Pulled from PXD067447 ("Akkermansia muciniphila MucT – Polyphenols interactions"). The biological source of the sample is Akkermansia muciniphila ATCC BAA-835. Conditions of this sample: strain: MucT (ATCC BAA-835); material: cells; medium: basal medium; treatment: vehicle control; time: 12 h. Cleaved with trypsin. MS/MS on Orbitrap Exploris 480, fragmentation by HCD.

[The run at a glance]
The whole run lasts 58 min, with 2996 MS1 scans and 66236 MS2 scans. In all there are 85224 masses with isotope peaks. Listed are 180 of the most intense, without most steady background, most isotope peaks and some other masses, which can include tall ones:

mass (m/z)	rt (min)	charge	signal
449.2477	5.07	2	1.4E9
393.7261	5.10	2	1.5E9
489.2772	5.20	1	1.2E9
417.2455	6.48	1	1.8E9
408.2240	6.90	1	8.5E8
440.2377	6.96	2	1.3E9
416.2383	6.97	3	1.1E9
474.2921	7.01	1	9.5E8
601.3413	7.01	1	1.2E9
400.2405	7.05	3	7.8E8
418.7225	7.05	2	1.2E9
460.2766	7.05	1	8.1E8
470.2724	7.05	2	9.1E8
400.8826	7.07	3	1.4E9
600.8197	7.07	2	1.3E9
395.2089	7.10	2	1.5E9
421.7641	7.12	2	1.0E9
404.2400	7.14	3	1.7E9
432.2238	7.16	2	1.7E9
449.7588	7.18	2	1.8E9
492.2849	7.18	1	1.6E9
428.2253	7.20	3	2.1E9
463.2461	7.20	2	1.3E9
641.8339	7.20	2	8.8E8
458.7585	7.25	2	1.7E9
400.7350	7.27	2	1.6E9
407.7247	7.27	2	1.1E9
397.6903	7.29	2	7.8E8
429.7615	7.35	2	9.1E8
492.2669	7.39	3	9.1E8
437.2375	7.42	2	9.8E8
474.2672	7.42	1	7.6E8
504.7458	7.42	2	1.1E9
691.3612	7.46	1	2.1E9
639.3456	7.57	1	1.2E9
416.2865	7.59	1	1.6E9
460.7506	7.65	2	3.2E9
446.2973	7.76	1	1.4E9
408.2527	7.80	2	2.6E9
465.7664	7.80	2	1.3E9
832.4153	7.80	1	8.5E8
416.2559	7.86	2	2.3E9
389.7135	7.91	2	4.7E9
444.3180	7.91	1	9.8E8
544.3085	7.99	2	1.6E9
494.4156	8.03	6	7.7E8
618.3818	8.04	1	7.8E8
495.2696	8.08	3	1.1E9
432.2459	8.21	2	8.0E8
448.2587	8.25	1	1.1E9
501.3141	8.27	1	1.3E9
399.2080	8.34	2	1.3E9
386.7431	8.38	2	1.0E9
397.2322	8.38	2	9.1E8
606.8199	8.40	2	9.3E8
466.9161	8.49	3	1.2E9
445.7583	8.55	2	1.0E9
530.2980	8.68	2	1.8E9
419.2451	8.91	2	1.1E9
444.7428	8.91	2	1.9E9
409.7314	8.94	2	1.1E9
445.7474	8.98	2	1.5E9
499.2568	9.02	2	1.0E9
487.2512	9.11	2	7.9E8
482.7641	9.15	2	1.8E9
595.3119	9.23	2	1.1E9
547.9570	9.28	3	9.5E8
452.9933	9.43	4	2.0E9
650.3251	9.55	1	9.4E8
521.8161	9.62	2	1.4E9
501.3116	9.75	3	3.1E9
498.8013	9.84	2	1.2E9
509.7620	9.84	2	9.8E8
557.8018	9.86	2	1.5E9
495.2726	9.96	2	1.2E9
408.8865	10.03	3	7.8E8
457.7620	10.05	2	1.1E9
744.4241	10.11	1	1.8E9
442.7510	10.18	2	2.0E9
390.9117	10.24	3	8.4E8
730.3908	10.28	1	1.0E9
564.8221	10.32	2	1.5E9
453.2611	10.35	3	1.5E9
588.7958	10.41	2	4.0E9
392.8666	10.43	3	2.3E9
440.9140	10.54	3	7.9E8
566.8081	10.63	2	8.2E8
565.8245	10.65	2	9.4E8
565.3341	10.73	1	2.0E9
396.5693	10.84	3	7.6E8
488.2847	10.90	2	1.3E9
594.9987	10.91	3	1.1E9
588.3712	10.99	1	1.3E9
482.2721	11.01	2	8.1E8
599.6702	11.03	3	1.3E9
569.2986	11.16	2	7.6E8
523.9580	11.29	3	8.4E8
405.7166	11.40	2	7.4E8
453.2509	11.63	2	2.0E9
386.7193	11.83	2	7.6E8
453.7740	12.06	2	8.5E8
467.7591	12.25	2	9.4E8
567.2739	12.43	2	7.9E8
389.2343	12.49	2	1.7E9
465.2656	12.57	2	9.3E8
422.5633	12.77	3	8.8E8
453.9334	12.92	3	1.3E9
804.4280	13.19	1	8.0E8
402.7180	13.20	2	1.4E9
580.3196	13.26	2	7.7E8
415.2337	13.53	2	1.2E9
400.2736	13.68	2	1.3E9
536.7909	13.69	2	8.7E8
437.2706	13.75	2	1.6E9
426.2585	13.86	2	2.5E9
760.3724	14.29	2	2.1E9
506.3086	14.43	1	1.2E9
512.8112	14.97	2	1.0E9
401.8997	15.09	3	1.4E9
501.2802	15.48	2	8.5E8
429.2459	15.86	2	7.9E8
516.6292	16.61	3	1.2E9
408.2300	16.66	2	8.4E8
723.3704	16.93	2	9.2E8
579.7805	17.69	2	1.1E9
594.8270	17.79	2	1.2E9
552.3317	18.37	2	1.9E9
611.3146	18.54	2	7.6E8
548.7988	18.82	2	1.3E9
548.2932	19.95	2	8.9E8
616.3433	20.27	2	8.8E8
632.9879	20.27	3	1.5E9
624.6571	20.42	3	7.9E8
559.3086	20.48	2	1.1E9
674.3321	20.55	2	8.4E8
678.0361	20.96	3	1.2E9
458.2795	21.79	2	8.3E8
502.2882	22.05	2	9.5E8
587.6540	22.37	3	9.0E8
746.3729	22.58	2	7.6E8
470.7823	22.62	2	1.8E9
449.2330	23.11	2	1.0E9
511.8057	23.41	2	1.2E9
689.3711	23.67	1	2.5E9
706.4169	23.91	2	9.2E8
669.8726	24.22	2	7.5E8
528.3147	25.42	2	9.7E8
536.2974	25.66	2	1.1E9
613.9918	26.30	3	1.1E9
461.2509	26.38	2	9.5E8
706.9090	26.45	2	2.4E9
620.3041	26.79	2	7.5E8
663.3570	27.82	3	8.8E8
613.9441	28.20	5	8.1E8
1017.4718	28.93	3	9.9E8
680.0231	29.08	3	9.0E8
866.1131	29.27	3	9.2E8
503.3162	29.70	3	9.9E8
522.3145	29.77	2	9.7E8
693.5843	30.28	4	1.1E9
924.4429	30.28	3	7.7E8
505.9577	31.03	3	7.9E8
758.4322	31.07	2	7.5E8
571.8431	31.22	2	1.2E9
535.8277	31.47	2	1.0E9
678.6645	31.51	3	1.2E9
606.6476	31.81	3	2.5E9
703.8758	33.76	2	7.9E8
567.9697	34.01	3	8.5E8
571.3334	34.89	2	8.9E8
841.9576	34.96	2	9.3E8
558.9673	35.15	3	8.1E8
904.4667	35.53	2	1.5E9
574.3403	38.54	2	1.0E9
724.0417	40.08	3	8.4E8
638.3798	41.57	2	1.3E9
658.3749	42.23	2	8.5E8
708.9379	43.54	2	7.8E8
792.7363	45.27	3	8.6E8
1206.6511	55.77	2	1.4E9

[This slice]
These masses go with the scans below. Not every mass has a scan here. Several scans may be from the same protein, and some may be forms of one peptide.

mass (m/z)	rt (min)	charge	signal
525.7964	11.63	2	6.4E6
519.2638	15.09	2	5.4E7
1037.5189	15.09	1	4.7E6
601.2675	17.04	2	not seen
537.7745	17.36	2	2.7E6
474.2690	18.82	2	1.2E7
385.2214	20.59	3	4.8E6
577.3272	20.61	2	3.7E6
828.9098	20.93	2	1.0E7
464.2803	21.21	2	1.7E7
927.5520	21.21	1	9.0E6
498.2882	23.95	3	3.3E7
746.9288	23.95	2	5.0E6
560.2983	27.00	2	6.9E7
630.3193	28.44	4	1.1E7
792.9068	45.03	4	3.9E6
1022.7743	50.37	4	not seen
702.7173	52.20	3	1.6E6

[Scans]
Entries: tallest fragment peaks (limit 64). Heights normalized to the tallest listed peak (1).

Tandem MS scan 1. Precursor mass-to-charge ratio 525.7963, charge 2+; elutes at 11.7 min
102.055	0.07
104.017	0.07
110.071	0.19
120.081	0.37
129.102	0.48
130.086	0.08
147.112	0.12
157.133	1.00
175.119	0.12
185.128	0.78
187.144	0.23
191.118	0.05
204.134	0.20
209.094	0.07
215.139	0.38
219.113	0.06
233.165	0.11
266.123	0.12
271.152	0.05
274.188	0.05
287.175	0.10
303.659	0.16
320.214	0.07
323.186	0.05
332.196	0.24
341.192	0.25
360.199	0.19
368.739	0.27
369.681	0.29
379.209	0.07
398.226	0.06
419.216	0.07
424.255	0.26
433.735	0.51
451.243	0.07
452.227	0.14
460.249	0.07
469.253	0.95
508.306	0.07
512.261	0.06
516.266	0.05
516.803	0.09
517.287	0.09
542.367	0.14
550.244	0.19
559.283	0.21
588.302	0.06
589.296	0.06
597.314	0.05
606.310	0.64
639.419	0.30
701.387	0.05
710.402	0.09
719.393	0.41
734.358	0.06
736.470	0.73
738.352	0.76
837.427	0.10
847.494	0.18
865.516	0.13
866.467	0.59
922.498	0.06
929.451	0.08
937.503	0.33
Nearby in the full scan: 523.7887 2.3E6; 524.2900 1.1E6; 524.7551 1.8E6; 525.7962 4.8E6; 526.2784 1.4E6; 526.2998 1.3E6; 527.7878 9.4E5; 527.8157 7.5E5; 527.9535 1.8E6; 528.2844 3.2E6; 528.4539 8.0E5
Suggested sequence: IAFLHQHGK - confident, 99%
From: Peptidase M60 domain-containing protein (Amuc_0908, B2UQK5)
Ions assigned: 147.112 = y1, 204.134 = y2, 341.192 = y3, 469.253 = y4, 606.310 = y5, 303.659 = y5^2, 719.393 = y6, 360.199 = y6^2, 866.467 = y7, 433.735 = y7^2, 937.503 = y8, 185.128 = b2, 332.196 = b3, 710.402 = b6, 129.102 = y1-H2O, 130.086 = y1-NH3, 451.243 = y4-H2O, 452.227 = y4-NH3, 157.133 = a2, 517.287 = precursor-NH3^2, 191.118 = internal AF-CO, 219.113 = internal AF, 266.123 = internal HQ, 379.209 = internal LHQ, 516.266 = internal LHQH, 110.071 = imm H, 120.081 = imm F
Another precursor seems to contribute: AIEPPPGIKK, 2+, precursor 525.32. Ions: 542.367 = y5, 639.419 = y6, 736.470 = y7, 865.516 = y8

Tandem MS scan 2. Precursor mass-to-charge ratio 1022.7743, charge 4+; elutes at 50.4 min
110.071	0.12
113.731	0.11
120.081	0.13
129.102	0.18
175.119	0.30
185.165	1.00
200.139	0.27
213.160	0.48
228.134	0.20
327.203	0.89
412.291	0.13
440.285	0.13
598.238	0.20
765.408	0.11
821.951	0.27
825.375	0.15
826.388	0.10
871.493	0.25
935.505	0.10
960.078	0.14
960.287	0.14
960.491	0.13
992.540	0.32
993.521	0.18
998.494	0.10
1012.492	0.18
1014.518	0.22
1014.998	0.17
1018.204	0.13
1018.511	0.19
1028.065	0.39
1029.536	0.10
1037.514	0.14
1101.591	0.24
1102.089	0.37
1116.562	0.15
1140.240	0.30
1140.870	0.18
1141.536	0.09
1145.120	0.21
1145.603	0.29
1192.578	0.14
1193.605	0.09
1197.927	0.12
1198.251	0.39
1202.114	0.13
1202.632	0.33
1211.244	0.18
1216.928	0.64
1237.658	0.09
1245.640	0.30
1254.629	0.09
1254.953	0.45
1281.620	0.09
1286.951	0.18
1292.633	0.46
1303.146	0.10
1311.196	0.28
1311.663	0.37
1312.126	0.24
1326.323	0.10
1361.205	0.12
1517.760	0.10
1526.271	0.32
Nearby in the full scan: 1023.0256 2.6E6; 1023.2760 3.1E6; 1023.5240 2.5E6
Suggested sequence: LVNLGC[Propionamide]ATGHPSFVMSNSFANQVLAQLELWNTRKDR - doubtful, 35%
From: Adenosylhomocysteinase (ahcY, B2UR10), if the peptide is right
Ions assigned: 175.119 = y1, 765.408 = y12^2, 821.951 = y13^2, 871.493 = y14^2, 935.505 = y15^2, 992.540 = y16^2, 1028.065 = y17^2, 1101.591 = y18^2, 1145.120 = y19^2, 1202.114 = y20^2, 1245.640 = y21^2, 1526.271 = y26^2, 1197.927 = y31^3, 1216.928 = y32^3, 1254.629 = y33^3, 1292.633 = y34^3, 213.160 = b2, 327.203 = b3, 440.285 = b4, 1037.514 = b10, 1193.605 = y20-NH3^2, 1517.760 = y26-NH3^2, 1116.562 = b11-H2O, 185.165 = a2, 412.291 = a4, 1018.511 = precursor-NH3^4, 200.139 = internal NL-CO, 228.134 = internal NL, 110.071 = imm H, 120.081 = imm F, 1102.089 = y18^2 M+1, 1198.251 = y31^3 M+1

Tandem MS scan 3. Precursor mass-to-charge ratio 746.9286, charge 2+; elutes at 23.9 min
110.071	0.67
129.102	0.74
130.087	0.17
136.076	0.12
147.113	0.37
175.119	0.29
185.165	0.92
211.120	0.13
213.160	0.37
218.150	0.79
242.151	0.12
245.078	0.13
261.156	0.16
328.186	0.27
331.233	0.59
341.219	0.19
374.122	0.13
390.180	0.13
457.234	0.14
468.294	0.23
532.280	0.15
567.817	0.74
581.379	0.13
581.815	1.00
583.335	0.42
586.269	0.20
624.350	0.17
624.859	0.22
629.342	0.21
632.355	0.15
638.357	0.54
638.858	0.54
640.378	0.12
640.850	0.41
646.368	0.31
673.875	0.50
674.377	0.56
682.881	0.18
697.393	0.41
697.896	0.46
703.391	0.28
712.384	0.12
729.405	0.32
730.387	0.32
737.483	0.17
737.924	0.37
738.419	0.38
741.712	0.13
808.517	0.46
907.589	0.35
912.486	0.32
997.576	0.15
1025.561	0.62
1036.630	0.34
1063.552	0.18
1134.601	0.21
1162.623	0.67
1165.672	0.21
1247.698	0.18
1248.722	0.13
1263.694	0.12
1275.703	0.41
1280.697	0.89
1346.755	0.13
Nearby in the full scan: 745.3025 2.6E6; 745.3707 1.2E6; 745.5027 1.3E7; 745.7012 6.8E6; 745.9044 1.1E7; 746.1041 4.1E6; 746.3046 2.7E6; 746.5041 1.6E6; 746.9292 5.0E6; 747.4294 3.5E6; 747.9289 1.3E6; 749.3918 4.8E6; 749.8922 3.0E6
Suggested sequence: VLDEEVARLHLAK - confident, 99%
From: Adenosylhomocysteinase (ahcY, B2UR10)
Ions assigned: 147.113 = y1, 218.150 = y2, 331.233 = y3, 468.294 = y4, 581.379 = y5, 737.483 = y6, 808.517 = y7, 907.589 = y8, 1036.630 = y9, 1165.672 = y10, 583.335 = y10^2, 1280.697 = y11, 640.850 = y11^2, 697.393 = y12^2, 213.160 = b2, 328.186 = b3, 457.234 = b4, 586.269 = b5, 912.486 = b8, 1025.561 = b9, 1162.623 = b10, 581.815 = b10^2, 1275.703 = b11, 638.357 = b11^2, 1346.755 = b12, 673.875 = b12^2, 129.102 = y1-H2O, 130.087 = y1-NH3, 629.342 = b11-H2O^2, 185.165 = a2, 737.924 = precursor-H2O^2, 738.419 = precursor-NH3^2, 245.078 = internal DE, 374.122 = internal DEE, 110.071 = imm H, 638.858 = b11^2 M+1, 674.377 = b12^2 M+1, 697.896 = y12^2 M+1

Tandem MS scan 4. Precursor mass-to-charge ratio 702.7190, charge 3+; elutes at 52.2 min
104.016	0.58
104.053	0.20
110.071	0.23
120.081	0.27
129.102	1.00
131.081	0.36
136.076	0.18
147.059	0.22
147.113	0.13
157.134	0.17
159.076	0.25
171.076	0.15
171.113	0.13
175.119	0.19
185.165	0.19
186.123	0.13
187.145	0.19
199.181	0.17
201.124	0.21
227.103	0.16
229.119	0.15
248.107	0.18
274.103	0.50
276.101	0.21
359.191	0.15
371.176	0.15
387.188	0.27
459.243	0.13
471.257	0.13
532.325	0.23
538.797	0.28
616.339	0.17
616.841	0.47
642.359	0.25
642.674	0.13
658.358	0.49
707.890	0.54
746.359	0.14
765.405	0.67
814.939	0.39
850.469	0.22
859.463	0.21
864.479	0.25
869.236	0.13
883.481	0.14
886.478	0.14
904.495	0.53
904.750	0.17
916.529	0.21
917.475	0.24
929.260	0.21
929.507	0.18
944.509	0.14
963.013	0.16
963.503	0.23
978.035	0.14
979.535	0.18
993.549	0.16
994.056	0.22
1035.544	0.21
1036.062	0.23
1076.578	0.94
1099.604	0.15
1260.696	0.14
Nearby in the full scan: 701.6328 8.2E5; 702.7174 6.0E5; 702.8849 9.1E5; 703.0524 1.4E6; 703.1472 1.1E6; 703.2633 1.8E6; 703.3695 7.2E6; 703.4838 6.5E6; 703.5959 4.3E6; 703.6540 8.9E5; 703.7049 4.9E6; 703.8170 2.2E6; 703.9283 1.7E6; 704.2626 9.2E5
Suggested sequence: C[Propionamide]TLTDLKALPEFLQMIAK - tentative, 40%
From: Peptidase M60 domain-containing protein (Amuc_0908, B2UQK5), if the peptide is right
Ions assigned: 147.113 = y1, 850.469 = y7, 979.535 = y8, 1076.578 = y9, 538.797 = y9^2, 1260.696 = y11, 276.101 = b2, 917.475 = b8, 459.243 = b8^2, 129.102 = y1-H2O, 201.124 = y2-NH3, 371.176 = b3-H2O, 147.059 = a1, 248.107 = a2, 104.053 = imm M, 120.081 = imm F

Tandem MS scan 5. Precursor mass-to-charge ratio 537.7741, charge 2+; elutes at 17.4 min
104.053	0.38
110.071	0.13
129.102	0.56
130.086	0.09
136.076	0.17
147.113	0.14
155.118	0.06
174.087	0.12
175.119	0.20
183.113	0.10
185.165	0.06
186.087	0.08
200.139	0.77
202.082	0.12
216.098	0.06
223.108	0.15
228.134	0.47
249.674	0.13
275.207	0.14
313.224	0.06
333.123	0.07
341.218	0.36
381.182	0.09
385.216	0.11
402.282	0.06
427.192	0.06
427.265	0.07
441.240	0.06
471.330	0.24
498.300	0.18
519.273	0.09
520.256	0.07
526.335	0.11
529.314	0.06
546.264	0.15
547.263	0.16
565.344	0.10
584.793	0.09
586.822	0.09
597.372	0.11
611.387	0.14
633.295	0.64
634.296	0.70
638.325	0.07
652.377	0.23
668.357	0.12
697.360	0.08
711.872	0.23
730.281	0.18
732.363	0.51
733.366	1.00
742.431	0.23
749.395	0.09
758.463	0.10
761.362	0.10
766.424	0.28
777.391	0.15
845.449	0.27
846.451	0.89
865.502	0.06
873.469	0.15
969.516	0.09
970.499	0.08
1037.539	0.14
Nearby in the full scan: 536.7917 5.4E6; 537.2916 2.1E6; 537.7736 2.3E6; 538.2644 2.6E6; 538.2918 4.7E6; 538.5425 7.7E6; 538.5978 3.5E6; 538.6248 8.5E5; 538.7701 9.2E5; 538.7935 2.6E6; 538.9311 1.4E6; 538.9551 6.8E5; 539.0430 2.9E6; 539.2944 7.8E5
Suggested sequence: NSMMILHTK - fairly confident, 90%
From: Peptidase M60 domain-containing protein (Amuc_0908, B2UQK5)
Ions assigned: 147.113 = y1, 385.216 = y3, 498.300 = y4, 611.387 = y5, 742.431 = y6, 873.469 = y7, 202.082 = b2, 333.123 = b3, 129.102 = y1-H2O, 130.086 = y1-NH3, 174.087 = a2, 104.053 = imm M, 110.071 = imm H
Another precursor seems to contribute: NLLVSGANER, 2+, precursor 536.79. Ions: 175.119 = y1, 228.134 = b2, 341.218 = b3, 546.264 = y5, 633.295 = y6, 732.363 = y7, 845.449 = y8

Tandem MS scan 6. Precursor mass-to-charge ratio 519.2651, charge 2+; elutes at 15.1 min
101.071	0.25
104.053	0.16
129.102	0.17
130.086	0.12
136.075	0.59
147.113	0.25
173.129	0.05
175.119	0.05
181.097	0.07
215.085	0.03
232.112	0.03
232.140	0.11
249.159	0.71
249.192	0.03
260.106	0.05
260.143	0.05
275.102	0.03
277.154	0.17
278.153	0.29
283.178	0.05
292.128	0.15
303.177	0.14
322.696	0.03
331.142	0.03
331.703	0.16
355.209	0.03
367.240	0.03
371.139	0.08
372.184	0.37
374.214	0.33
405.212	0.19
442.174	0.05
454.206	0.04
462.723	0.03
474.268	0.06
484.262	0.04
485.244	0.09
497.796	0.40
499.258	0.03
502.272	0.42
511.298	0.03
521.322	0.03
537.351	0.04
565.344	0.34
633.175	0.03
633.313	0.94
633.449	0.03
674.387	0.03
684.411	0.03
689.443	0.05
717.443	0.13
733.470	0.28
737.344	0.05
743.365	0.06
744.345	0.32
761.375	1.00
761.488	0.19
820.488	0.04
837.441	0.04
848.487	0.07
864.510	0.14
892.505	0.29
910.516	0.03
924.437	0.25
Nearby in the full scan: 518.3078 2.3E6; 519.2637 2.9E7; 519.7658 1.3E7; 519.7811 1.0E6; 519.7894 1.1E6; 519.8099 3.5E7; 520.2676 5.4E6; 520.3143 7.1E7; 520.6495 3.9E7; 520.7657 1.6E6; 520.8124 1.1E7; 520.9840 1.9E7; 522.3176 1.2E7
Suggested sequence: LYQMQAAGR - confident, 99%
From: Adenosylhomocysteinase (ahcY, B2UR10)
Ions assigned: 175.119 = y1, 232.140 = y2, 303.177 = y3, 374.214 = y4, 502.272 = y5, 633.313 = y6, 761.375 = y7, 924.437 = y8, 462.723 = y8^2, 277.154 = b2, 405.212 = b3, 485.244 = y5-NH3, 744.345 = y7-NH3, 454.206 = y8-NH3^2, 249.159 = a2, 232.112 = internal QM-CO, 260.106 = internal QM, 292.128 = internal YQ, 331.142 = internal MQA, 101.071 = imm Q, 104.053 = imm M, 136.075 = imm Y

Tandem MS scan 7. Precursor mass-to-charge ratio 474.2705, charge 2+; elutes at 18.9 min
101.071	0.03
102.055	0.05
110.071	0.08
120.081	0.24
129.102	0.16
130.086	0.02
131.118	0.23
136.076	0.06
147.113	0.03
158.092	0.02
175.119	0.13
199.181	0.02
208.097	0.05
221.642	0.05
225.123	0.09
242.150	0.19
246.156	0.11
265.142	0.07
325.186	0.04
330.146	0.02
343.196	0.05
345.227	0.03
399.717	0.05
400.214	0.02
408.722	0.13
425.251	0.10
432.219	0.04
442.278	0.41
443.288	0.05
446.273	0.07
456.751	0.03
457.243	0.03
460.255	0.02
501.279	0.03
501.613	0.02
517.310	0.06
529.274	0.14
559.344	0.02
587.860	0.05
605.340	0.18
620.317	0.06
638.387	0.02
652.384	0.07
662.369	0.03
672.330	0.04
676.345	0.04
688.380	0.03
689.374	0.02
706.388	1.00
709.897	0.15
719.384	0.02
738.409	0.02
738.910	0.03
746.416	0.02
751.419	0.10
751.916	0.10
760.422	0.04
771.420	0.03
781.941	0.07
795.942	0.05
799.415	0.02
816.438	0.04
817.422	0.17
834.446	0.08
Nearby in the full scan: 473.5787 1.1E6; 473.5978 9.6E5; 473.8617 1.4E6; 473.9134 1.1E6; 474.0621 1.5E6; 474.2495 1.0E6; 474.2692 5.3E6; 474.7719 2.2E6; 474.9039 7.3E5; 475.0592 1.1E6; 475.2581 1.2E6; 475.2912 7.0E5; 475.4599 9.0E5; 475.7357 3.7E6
Suggested sequence: LQTYPGIR - confident, 99%
From: Adenosylhomocysteinase (ahcY, B2UR10)
Ions assigned: 175.119 = y1, 345.227 = y3, 442.278 = y4, 221.642 = y4^2, 605.340 = y5, 706.388 = y6, 834.446 = y7, 242.150 = b2, 343.196 = b3, 158.092 = y1-NH3, 425.251 = y4-NH3, 688.380 = y6-H2O, 816.438 = y7-H2O, 817.422 = y7-NH3, 408.722 = y7-H2O^2, 225.123 = b2-NH3, 325.186 = b3-H2O, 101.071 = imm Q, 136.076 = imm Y

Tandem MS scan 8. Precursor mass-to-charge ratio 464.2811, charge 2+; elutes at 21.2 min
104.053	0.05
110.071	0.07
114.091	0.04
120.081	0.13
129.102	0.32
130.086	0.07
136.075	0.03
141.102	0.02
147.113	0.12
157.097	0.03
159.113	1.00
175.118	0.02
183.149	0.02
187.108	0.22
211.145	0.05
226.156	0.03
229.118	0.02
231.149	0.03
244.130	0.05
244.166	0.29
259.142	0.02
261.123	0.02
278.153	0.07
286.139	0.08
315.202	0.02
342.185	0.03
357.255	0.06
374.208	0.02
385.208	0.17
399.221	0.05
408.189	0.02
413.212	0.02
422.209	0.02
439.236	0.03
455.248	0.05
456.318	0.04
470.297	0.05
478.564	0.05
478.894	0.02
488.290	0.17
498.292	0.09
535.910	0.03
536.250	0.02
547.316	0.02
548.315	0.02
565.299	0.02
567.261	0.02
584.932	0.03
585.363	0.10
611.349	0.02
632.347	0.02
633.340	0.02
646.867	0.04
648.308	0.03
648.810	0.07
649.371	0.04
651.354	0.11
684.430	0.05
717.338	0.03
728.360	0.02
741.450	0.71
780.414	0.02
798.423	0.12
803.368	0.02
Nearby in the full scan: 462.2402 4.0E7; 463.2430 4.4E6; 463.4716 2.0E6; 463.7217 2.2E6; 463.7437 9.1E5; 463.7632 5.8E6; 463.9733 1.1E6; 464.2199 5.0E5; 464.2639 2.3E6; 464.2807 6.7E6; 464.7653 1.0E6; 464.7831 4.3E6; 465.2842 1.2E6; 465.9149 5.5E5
Suggested sequence: SVGVEVLPK - confident, 99%
From: Adenosylhomocysteinase (ahcY, B2UR10)
Ions assigned: 147.113 = y1, 244.166 = y2, 456.318 = y4, 585.363 = y5, 684.430 = y6, 741.450 = y7, 187.108 = b2, 244.130 = b3, 129.102 = y1-H2O, 130.086 = y1-NH3, 226.156 = y2-H2O, 159.113 = a2, 157.097 = internal VG, 183.149 = internal LP-CO, 211.145 = internal LP, 229.118 = internal VE, 286.139 = internal GVE, 385.208 = internal VGVE
Another precursor seems to contribute: KFYPLMK, 2+, precursor 463.76. Ions: 278.153 = y2, 439.236 = b3, 488.290 = y4, 649.371 = b5, 651.354 = y5, 780.414 = b6, 798.423 = y6

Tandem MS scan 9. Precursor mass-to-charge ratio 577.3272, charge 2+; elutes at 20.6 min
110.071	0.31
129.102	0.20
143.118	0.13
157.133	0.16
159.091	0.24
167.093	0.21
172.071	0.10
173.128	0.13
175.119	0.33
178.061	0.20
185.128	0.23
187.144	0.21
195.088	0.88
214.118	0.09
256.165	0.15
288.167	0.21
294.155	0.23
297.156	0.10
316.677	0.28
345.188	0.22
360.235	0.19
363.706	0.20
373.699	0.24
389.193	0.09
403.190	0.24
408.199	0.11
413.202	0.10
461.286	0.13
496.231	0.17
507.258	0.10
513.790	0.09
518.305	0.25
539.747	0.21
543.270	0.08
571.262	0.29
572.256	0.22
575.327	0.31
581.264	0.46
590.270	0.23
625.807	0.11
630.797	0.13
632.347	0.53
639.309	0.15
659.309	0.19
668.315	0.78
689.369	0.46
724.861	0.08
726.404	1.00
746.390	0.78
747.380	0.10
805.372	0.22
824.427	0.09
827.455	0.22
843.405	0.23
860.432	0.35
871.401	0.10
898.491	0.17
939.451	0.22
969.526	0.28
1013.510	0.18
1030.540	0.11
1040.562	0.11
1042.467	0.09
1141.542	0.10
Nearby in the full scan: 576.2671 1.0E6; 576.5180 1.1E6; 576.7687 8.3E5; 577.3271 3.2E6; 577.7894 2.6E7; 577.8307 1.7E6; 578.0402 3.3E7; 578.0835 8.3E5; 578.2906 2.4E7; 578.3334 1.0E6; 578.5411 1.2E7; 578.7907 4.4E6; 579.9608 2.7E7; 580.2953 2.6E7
Suggested sequence: IAAATPGIFHR - confident, 99%
From: Adenosylhomocysteinase (ahcY, B2UR10)
Ions assigned: 175.119 = y1, 726.404 = y6, 363.706 = y6^2, 827.455 = y7, 898.491 = y8, 969.526 = y9, 1040.562 = y10, 185.128 = b2, 256.165 = b3, 157.133 = a2, 214.118 = internal AAA, 110.071 = imm H
Another precursor seems to contribute: GHVNYPHWSTVGLNGGGGGTGKR, 4+, precursor 577.79. Ions: 195.088 = b2, 294.155 = b3, 360.235 = y3, 408.199 = b4, 461.286 = y4, 518.305 = y5, 571.262 = b5, 575.327 = y6, 632.347 = y7, 668.315 = b6, 689.369 = y8, 746.390 = y9, 805.372 = b7, 860.432 = y10, 1030.540 = y12

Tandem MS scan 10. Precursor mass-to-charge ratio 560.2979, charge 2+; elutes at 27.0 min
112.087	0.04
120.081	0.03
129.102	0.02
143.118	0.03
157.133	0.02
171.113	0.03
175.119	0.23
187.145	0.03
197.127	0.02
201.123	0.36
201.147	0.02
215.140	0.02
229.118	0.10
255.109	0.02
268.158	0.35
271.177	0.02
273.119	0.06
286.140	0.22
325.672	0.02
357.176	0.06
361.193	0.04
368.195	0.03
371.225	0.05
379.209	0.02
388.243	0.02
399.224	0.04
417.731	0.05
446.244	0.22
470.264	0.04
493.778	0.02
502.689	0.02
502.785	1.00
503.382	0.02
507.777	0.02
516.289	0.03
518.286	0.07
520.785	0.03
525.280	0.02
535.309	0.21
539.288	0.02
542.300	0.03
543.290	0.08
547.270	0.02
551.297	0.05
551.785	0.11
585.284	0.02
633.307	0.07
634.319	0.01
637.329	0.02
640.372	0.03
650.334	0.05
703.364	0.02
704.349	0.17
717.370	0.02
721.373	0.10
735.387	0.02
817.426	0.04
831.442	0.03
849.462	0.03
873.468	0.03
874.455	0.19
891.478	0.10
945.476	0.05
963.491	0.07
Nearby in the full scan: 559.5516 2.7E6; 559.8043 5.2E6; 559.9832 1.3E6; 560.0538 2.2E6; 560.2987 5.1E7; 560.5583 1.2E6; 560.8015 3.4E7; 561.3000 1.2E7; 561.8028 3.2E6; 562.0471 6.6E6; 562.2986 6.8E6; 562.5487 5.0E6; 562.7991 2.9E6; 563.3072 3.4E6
Suggested sequence: DIGLADFGRR - confident, 99%
From: Adenosylhomocysteinase (ahcY, B2UR10)
Ions assigned: 175.119 = y1, 388.243 = y3, 535.309 = y4, 650.334 = y5, 325.672 = y5^2, 721.373 = y6, 361.193 = y6^2, 417.731 = y7^2, 891.478 = y8, 446.244 = y8^2, 502.785 = y9^2, 229.118 = b2, 286.140 = b3, 399.224 = b4, 470.264 = b5, 585.284 = b6, 945.476 = b9, 518.286 = y4-NH3, 633.307 = y5-NH3, 703.364 = y6-H2O, 704.349 = y6-NH3, 817.426 = y7-NH3, 873.468 = y8-H2O, 874.455 = y8-NH3, 493.778 = y9-H2O^2, 201.123 = a2, 551.297 = precursor-H2O^2, 551.785 = precursor-NH3^2, 143.118 = internal IG-CO, 171.113 = internal IG, 357.176 = internal GLAD, 112.087 = imm R-NH3, 120.081 = imm F

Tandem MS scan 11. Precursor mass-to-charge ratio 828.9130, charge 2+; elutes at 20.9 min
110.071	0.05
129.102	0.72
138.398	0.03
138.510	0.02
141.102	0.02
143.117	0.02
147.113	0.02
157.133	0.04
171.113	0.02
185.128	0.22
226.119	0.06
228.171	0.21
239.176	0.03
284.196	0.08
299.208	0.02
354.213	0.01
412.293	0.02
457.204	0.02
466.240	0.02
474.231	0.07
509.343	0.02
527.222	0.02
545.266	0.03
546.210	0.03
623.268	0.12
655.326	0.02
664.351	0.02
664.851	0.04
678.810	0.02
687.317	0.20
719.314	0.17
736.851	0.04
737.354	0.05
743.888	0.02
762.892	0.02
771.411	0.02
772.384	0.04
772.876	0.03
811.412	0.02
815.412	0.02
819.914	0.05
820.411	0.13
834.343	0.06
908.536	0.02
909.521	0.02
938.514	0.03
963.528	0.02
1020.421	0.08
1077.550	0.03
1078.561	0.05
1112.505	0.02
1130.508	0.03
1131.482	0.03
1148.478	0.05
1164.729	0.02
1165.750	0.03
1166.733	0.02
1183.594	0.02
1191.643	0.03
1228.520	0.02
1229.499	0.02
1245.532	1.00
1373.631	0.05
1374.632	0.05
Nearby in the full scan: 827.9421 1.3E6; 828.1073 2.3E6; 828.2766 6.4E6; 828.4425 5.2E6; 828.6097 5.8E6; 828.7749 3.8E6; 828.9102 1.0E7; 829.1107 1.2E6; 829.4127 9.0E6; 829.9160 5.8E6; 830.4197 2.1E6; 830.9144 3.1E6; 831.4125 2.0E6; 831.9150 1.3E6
Suggested sequence: no reliable match

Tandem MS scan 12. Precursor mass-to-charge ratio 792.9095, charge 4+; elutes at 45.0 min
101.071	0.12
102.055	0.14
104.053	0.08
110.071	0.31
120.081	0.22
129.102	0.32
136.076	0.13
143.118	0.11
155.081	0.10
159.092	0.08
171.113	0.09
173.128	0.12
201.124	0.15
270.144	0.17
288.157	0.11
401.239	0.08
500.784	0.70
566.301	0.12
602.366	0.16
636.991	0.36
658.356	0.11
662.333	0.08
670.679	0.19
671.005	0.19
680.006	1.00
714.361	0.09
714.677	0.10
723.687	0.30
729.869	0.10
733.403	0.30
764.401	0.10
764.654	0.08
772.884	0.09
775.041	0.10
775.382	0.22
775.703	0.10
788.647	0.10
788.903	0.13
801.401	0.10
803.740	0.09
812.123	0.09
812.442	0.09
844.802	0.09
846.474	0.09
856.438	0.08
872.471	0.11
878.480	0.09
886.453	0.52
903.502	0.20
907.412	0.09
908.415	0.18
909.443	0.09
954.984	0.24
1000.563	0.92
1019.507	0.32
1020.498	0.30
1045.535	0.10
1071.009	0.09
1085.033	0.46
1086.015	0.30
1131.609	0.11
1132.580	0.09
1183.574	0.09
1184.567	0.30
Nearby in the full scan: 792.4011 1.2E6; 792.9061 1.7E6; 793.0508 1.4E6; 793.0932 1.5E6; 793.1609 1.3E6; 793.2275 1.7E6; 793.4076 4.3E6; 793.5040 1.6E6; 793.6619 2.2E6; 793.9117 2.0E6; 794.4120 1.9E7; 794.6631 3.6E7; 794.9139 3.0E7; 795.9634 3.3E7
Suggested sequence: DIGLADFGRRELDIAEHEMPGLMAVREK - fairly confident, 90%
From: Adenosylhomocysteinase (ahcY, B2UR10)
Ions assigned: 602.366 = y5, 733.403 = y6, 846.474 = y7, 903.502 = y8, 1000.563 = y9, 500.784 = y9^2, 1131.609 = y10, 566.301 = y10^2, 729.869 = b13^2, 886.453 = b16^2, 954.984 = b17^2, 636.991 = b17^3, 1019.507 = b18^2, 680.006 = b18^3, 1085.033 = b19^2, 723.687 = b19^3, 775.041 = b21^3, 129.102 = y1-H2O, 201.124 = a2, 788.647 = precursor-NH3^4, 143.118 = internal IG-CO, 155.081 = internal PG, 171.113 = internal IG, 102.055 = imm E, 104.053 = imm M, 110.071 = imm H, 120.081 = imm F, 775.382 = b21^3 M+1, 788.903 = precursor-NH3^4 M+1

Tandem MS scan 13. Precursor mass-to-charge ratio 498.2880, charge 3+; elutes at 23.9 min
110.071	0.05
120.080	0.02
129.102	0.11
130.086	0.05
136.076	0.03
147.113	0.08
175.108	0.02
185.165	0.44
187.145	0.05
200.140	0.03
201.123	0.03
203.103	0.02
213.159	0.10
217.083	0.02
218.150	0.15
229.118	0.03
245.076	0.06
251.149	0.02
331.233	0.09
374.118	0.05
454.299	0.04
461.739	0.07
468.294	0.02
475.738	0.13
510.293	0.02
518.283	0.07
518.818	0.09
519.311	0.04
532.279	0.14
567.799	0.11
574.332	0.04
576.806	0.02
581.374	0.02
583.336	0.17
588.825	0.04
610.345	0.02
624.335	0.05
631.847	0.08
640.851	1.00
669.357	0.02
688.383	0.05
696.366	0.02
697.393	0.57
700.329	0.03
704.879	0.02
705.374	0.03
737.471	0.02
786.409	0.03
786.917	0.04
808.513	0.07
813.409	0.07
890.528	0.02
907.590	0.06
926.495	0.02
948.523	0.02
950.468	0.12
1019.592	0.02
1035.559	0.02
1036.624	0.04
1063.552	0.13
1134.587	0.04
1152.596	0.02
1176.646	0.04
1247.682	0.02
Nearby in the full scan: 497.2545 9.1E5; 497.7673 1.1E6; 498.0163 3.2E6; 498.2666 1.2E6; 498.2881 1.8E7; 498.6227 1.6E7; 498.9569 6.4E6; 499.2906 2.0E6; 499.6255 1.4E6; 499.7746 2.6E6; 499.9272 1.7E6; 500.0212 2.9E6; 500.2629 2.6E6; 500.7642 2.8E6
The same neutral mass as scan 3, in a different charge state and at about the same time. The peaks in common include scan 3's y5, y6, y7, y8, y9, y10^2, y11^2 and y12^2.
Suggested sequence: VLDEEVARLHLAK - confident, 99%
From: Adenosylhomocysteinase (ahcY, B2UR10)
Ions assigned: 147.113 = y1, 218.150 = y2, 331.233 = y3, 468.294 = y4, 581.374 = y5, 737.471 = y6, 808.513 = y7, 907.590 = y8, 454.299 = y8^2, 1036.624 = y9, 518.818 = y9^2, 583.336 = y10^2, 640.851 = y11^2, 697.393 = y12^2, 213.159 = b2, 129.102 = y1-H2O, 130.086 = y1-NH3, 200.140 = y2-H2O, 201.123 = y2-NH3, 1019.592 = y9-NH3, 574.332 = y10-H2O^2, 631.847 = y11-H2O^2, 688.383 = y12-H2O^2, 185.165 = a2, 217.083 = internal DE-CO, 229.118 = internal LD, 245.076 = internal DE, 251.149 = internal LH, 374.118 = internal DEE, 110.071 = imm H

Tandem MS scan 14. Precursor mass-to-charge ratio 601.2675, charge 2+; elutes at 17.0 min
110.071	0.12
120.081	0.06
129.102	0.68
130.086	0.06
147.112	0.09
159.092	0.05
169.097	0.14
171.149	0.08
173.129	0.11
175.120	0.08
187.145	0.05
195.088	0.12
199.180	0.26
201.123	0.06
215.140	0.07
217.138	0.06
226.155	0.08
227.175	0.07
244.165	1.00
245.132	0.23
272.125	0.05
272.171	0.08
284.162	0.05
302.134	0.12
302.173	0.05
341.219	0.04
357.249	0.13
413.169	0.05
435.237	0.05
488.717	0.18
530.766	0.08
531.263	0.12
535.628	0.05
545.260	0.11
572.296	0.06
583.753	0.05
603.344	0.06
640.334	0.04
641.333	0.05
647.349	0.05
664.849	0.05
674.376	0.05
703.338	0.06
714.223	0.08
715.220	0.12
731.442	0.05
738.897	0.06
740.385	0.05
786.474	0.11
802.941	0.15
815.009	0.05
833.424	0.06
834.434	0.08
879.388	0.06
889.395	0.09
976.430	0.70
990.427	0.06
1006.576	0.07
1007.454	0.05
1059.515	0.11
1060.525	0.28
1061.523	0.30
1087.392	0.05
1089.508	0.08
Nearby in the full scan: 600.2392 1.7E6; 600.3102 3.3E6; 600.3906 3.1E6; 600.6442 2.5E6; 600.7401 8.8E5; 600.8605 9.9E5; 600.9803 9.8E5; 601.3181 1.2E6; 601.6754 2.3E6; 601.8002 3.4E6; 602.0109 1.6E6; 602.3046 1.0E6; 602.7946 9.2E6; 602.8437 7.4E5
Suggested sequence: GHQYGDYSFK - fairly confident, 90%
From: Peptidase M60 domain-containing protein (Amuc_0908, B2UQK5)
Ions assigned: 147.112 = y1, 879.388 = y7, 1007.454 = y8, 195.088 = b2, 129.102 = y1-H2O, 130.086 = y1-NH3, 990.427 = y8-NH3, 110.071 = imm H, 120.081 = imm F
Another precursor seems to contribute: IISGEMHYPR, 2+, precursor 601.80. Ions: 175.120 = y1, 227.175 = b2, 272.171 = y2, 435.237 = y3, 572.296 = y4, 703.338 = y5, 889.395 = y7, 976.430 = y8, 1089.508 = y9

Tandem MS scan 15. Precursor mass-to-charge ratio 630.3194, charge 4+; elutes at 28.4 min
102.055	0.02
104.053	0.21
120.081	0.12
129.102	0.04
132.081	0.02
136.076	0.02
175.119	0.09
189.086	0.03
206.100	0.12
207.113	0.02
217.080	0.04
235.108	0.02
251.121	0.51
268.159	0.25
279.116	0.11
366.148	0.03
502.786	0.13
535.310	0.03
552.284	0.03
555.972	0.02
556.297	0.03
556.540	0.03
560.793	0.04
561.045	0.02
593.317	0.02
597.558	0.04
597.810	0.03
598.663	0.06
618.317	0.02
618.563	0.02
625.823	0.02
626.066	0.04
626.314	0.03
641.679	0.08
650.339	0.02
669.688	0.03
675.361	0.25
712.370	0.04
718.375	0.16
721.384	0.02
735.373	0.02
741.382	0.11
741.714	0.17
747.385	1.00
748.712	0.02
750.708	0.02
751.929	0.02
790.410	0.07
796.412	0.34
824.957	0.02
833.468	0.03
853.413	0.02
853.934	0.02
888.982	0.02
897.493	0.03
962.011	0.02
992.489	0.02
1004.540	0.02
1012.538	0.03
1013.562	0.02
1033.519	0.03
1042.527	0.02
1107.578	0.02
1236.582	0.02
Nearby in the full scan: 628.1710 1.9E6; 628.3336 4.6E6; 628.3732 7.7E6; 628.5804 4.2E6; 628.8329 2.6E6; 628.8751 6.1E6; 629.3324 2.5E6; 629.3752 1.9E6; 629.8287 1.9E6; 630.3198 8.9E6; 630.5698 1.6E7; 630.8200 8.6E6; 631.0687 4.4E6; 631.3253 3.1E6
Compared with scan 10, this peptide measures about 1398.67 Da heavier. Shared peaks include that scan's y1, y4, y5 and y9^2.
Suggested sequence: MFSETEQYKVRDIGLADFGRR - confident, 99%
From: Adenosylhomocysteinase (ahcY, B2UR10)
Ions assigned: 175.119 = y1, 535.310 = y4, 268.159 = y4^2, 650.339 = y5, 502.786 = y9^2, 751.929 = y13^2, 833.468 = y14^2, 555.972 = y14^3, 897.493 = y15^2, 598.663 = y15^3, 962.011 = y16^2, 641.679 = y16^3, 1012.538 = y17^2, 675.361 = y17^3, 718.375 = y18^3, 747.385 = y19^3, 560.793 = y19^4, 796.412 = y20^3, 597.558 = y20^4, 279.116 = b2, 366.148 = b3, 824.957 = y14-NH3^2, 888.982 = y15-NH3^2, 251.121 = a2, 626.066 = precursor-NH3^4, 189.086 = internal SE-CO, 207.113 = internal FS-CO, 217.080 = internal SE, 235.108 = internal FS, 102.055 = imm E, 104.053 = imm M, 120.081 = imm F, 136.076 = imm Y, 561.045 = y19^4 M+1, 597.810 = y20^4 M+1, 626.314 = precursor-NH3^4 M+1

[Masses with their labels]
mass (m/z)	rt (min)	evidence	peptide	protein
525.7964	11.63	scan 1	IAFLHQHGK	Peptidase M60 domain-containing protein (B2UQK5)
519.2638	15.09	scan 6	LYQMQAAGR	ahcY
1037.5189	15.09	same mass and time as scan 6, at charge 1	LYQMQAAGR	ahcY
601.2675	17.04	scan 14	GHQYGDYSFK	Peptidase M60 domain-containing protein (B2UQK5)
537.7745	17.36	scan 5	NSMMILHTK	Peptidase M60 domain-containing protein (B2UQK5)
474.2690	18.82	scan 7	LQTYPGIR	ahcY
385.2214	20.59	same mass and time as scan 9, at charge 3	IAAATPGIFHR	ahcY
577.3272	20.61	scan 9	IAAATPGIFHR	ahcY
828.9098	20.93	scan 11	not assigned	-
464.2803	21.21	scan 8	SVGVEVLPK	ahcY
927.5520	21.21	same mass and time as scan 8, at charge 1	SVGVEVLPK	ahcY
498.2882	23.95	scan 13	VLDEEVARLHLAK	ahcY
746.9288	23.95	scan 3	VLDEEVARLHLAK	ahcY
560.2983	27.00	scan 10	DIGLADFGRR	ahcY
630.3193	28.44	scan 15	MFSETEQYKVRDIGLADFGRR	ahcY
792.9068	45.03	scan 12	DIGLADFGRRELDIAEHEMPGLMAVREK	ahcY
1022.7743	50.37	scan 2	LVNLGC[Propionamide]ATGHPSFVMSNSFANQVLAQLELWNTRKDR (only a guess)	ahcY, if the peptide is right
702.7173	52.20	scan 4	C[Propionamide]TLTDLKALPEFLQMIAK (only a guess)	Peptidase M60 domain-containing protein (B2UQK5), if the peptide is right

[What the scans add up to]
- Scans 1, 5 and 14: 3 peptides of Peptidase M60 domain-containing protein (Amuc_0908, B2UQK5). These scans cover residues 360-368, 604-613 and 638-646 of its 747 residues. Scan 4 may belong here too.
- Scans 3, 6, 7, 8, 9, 10, 12, 13 and 15: 8 peptides of Adenosylhomocysteinase (ahcY, B2UR10). These scans cover residues 1-39, 173-183, 202-210, 349-356 and 419-440 of its 471 residues. Scan 2 may belong here too.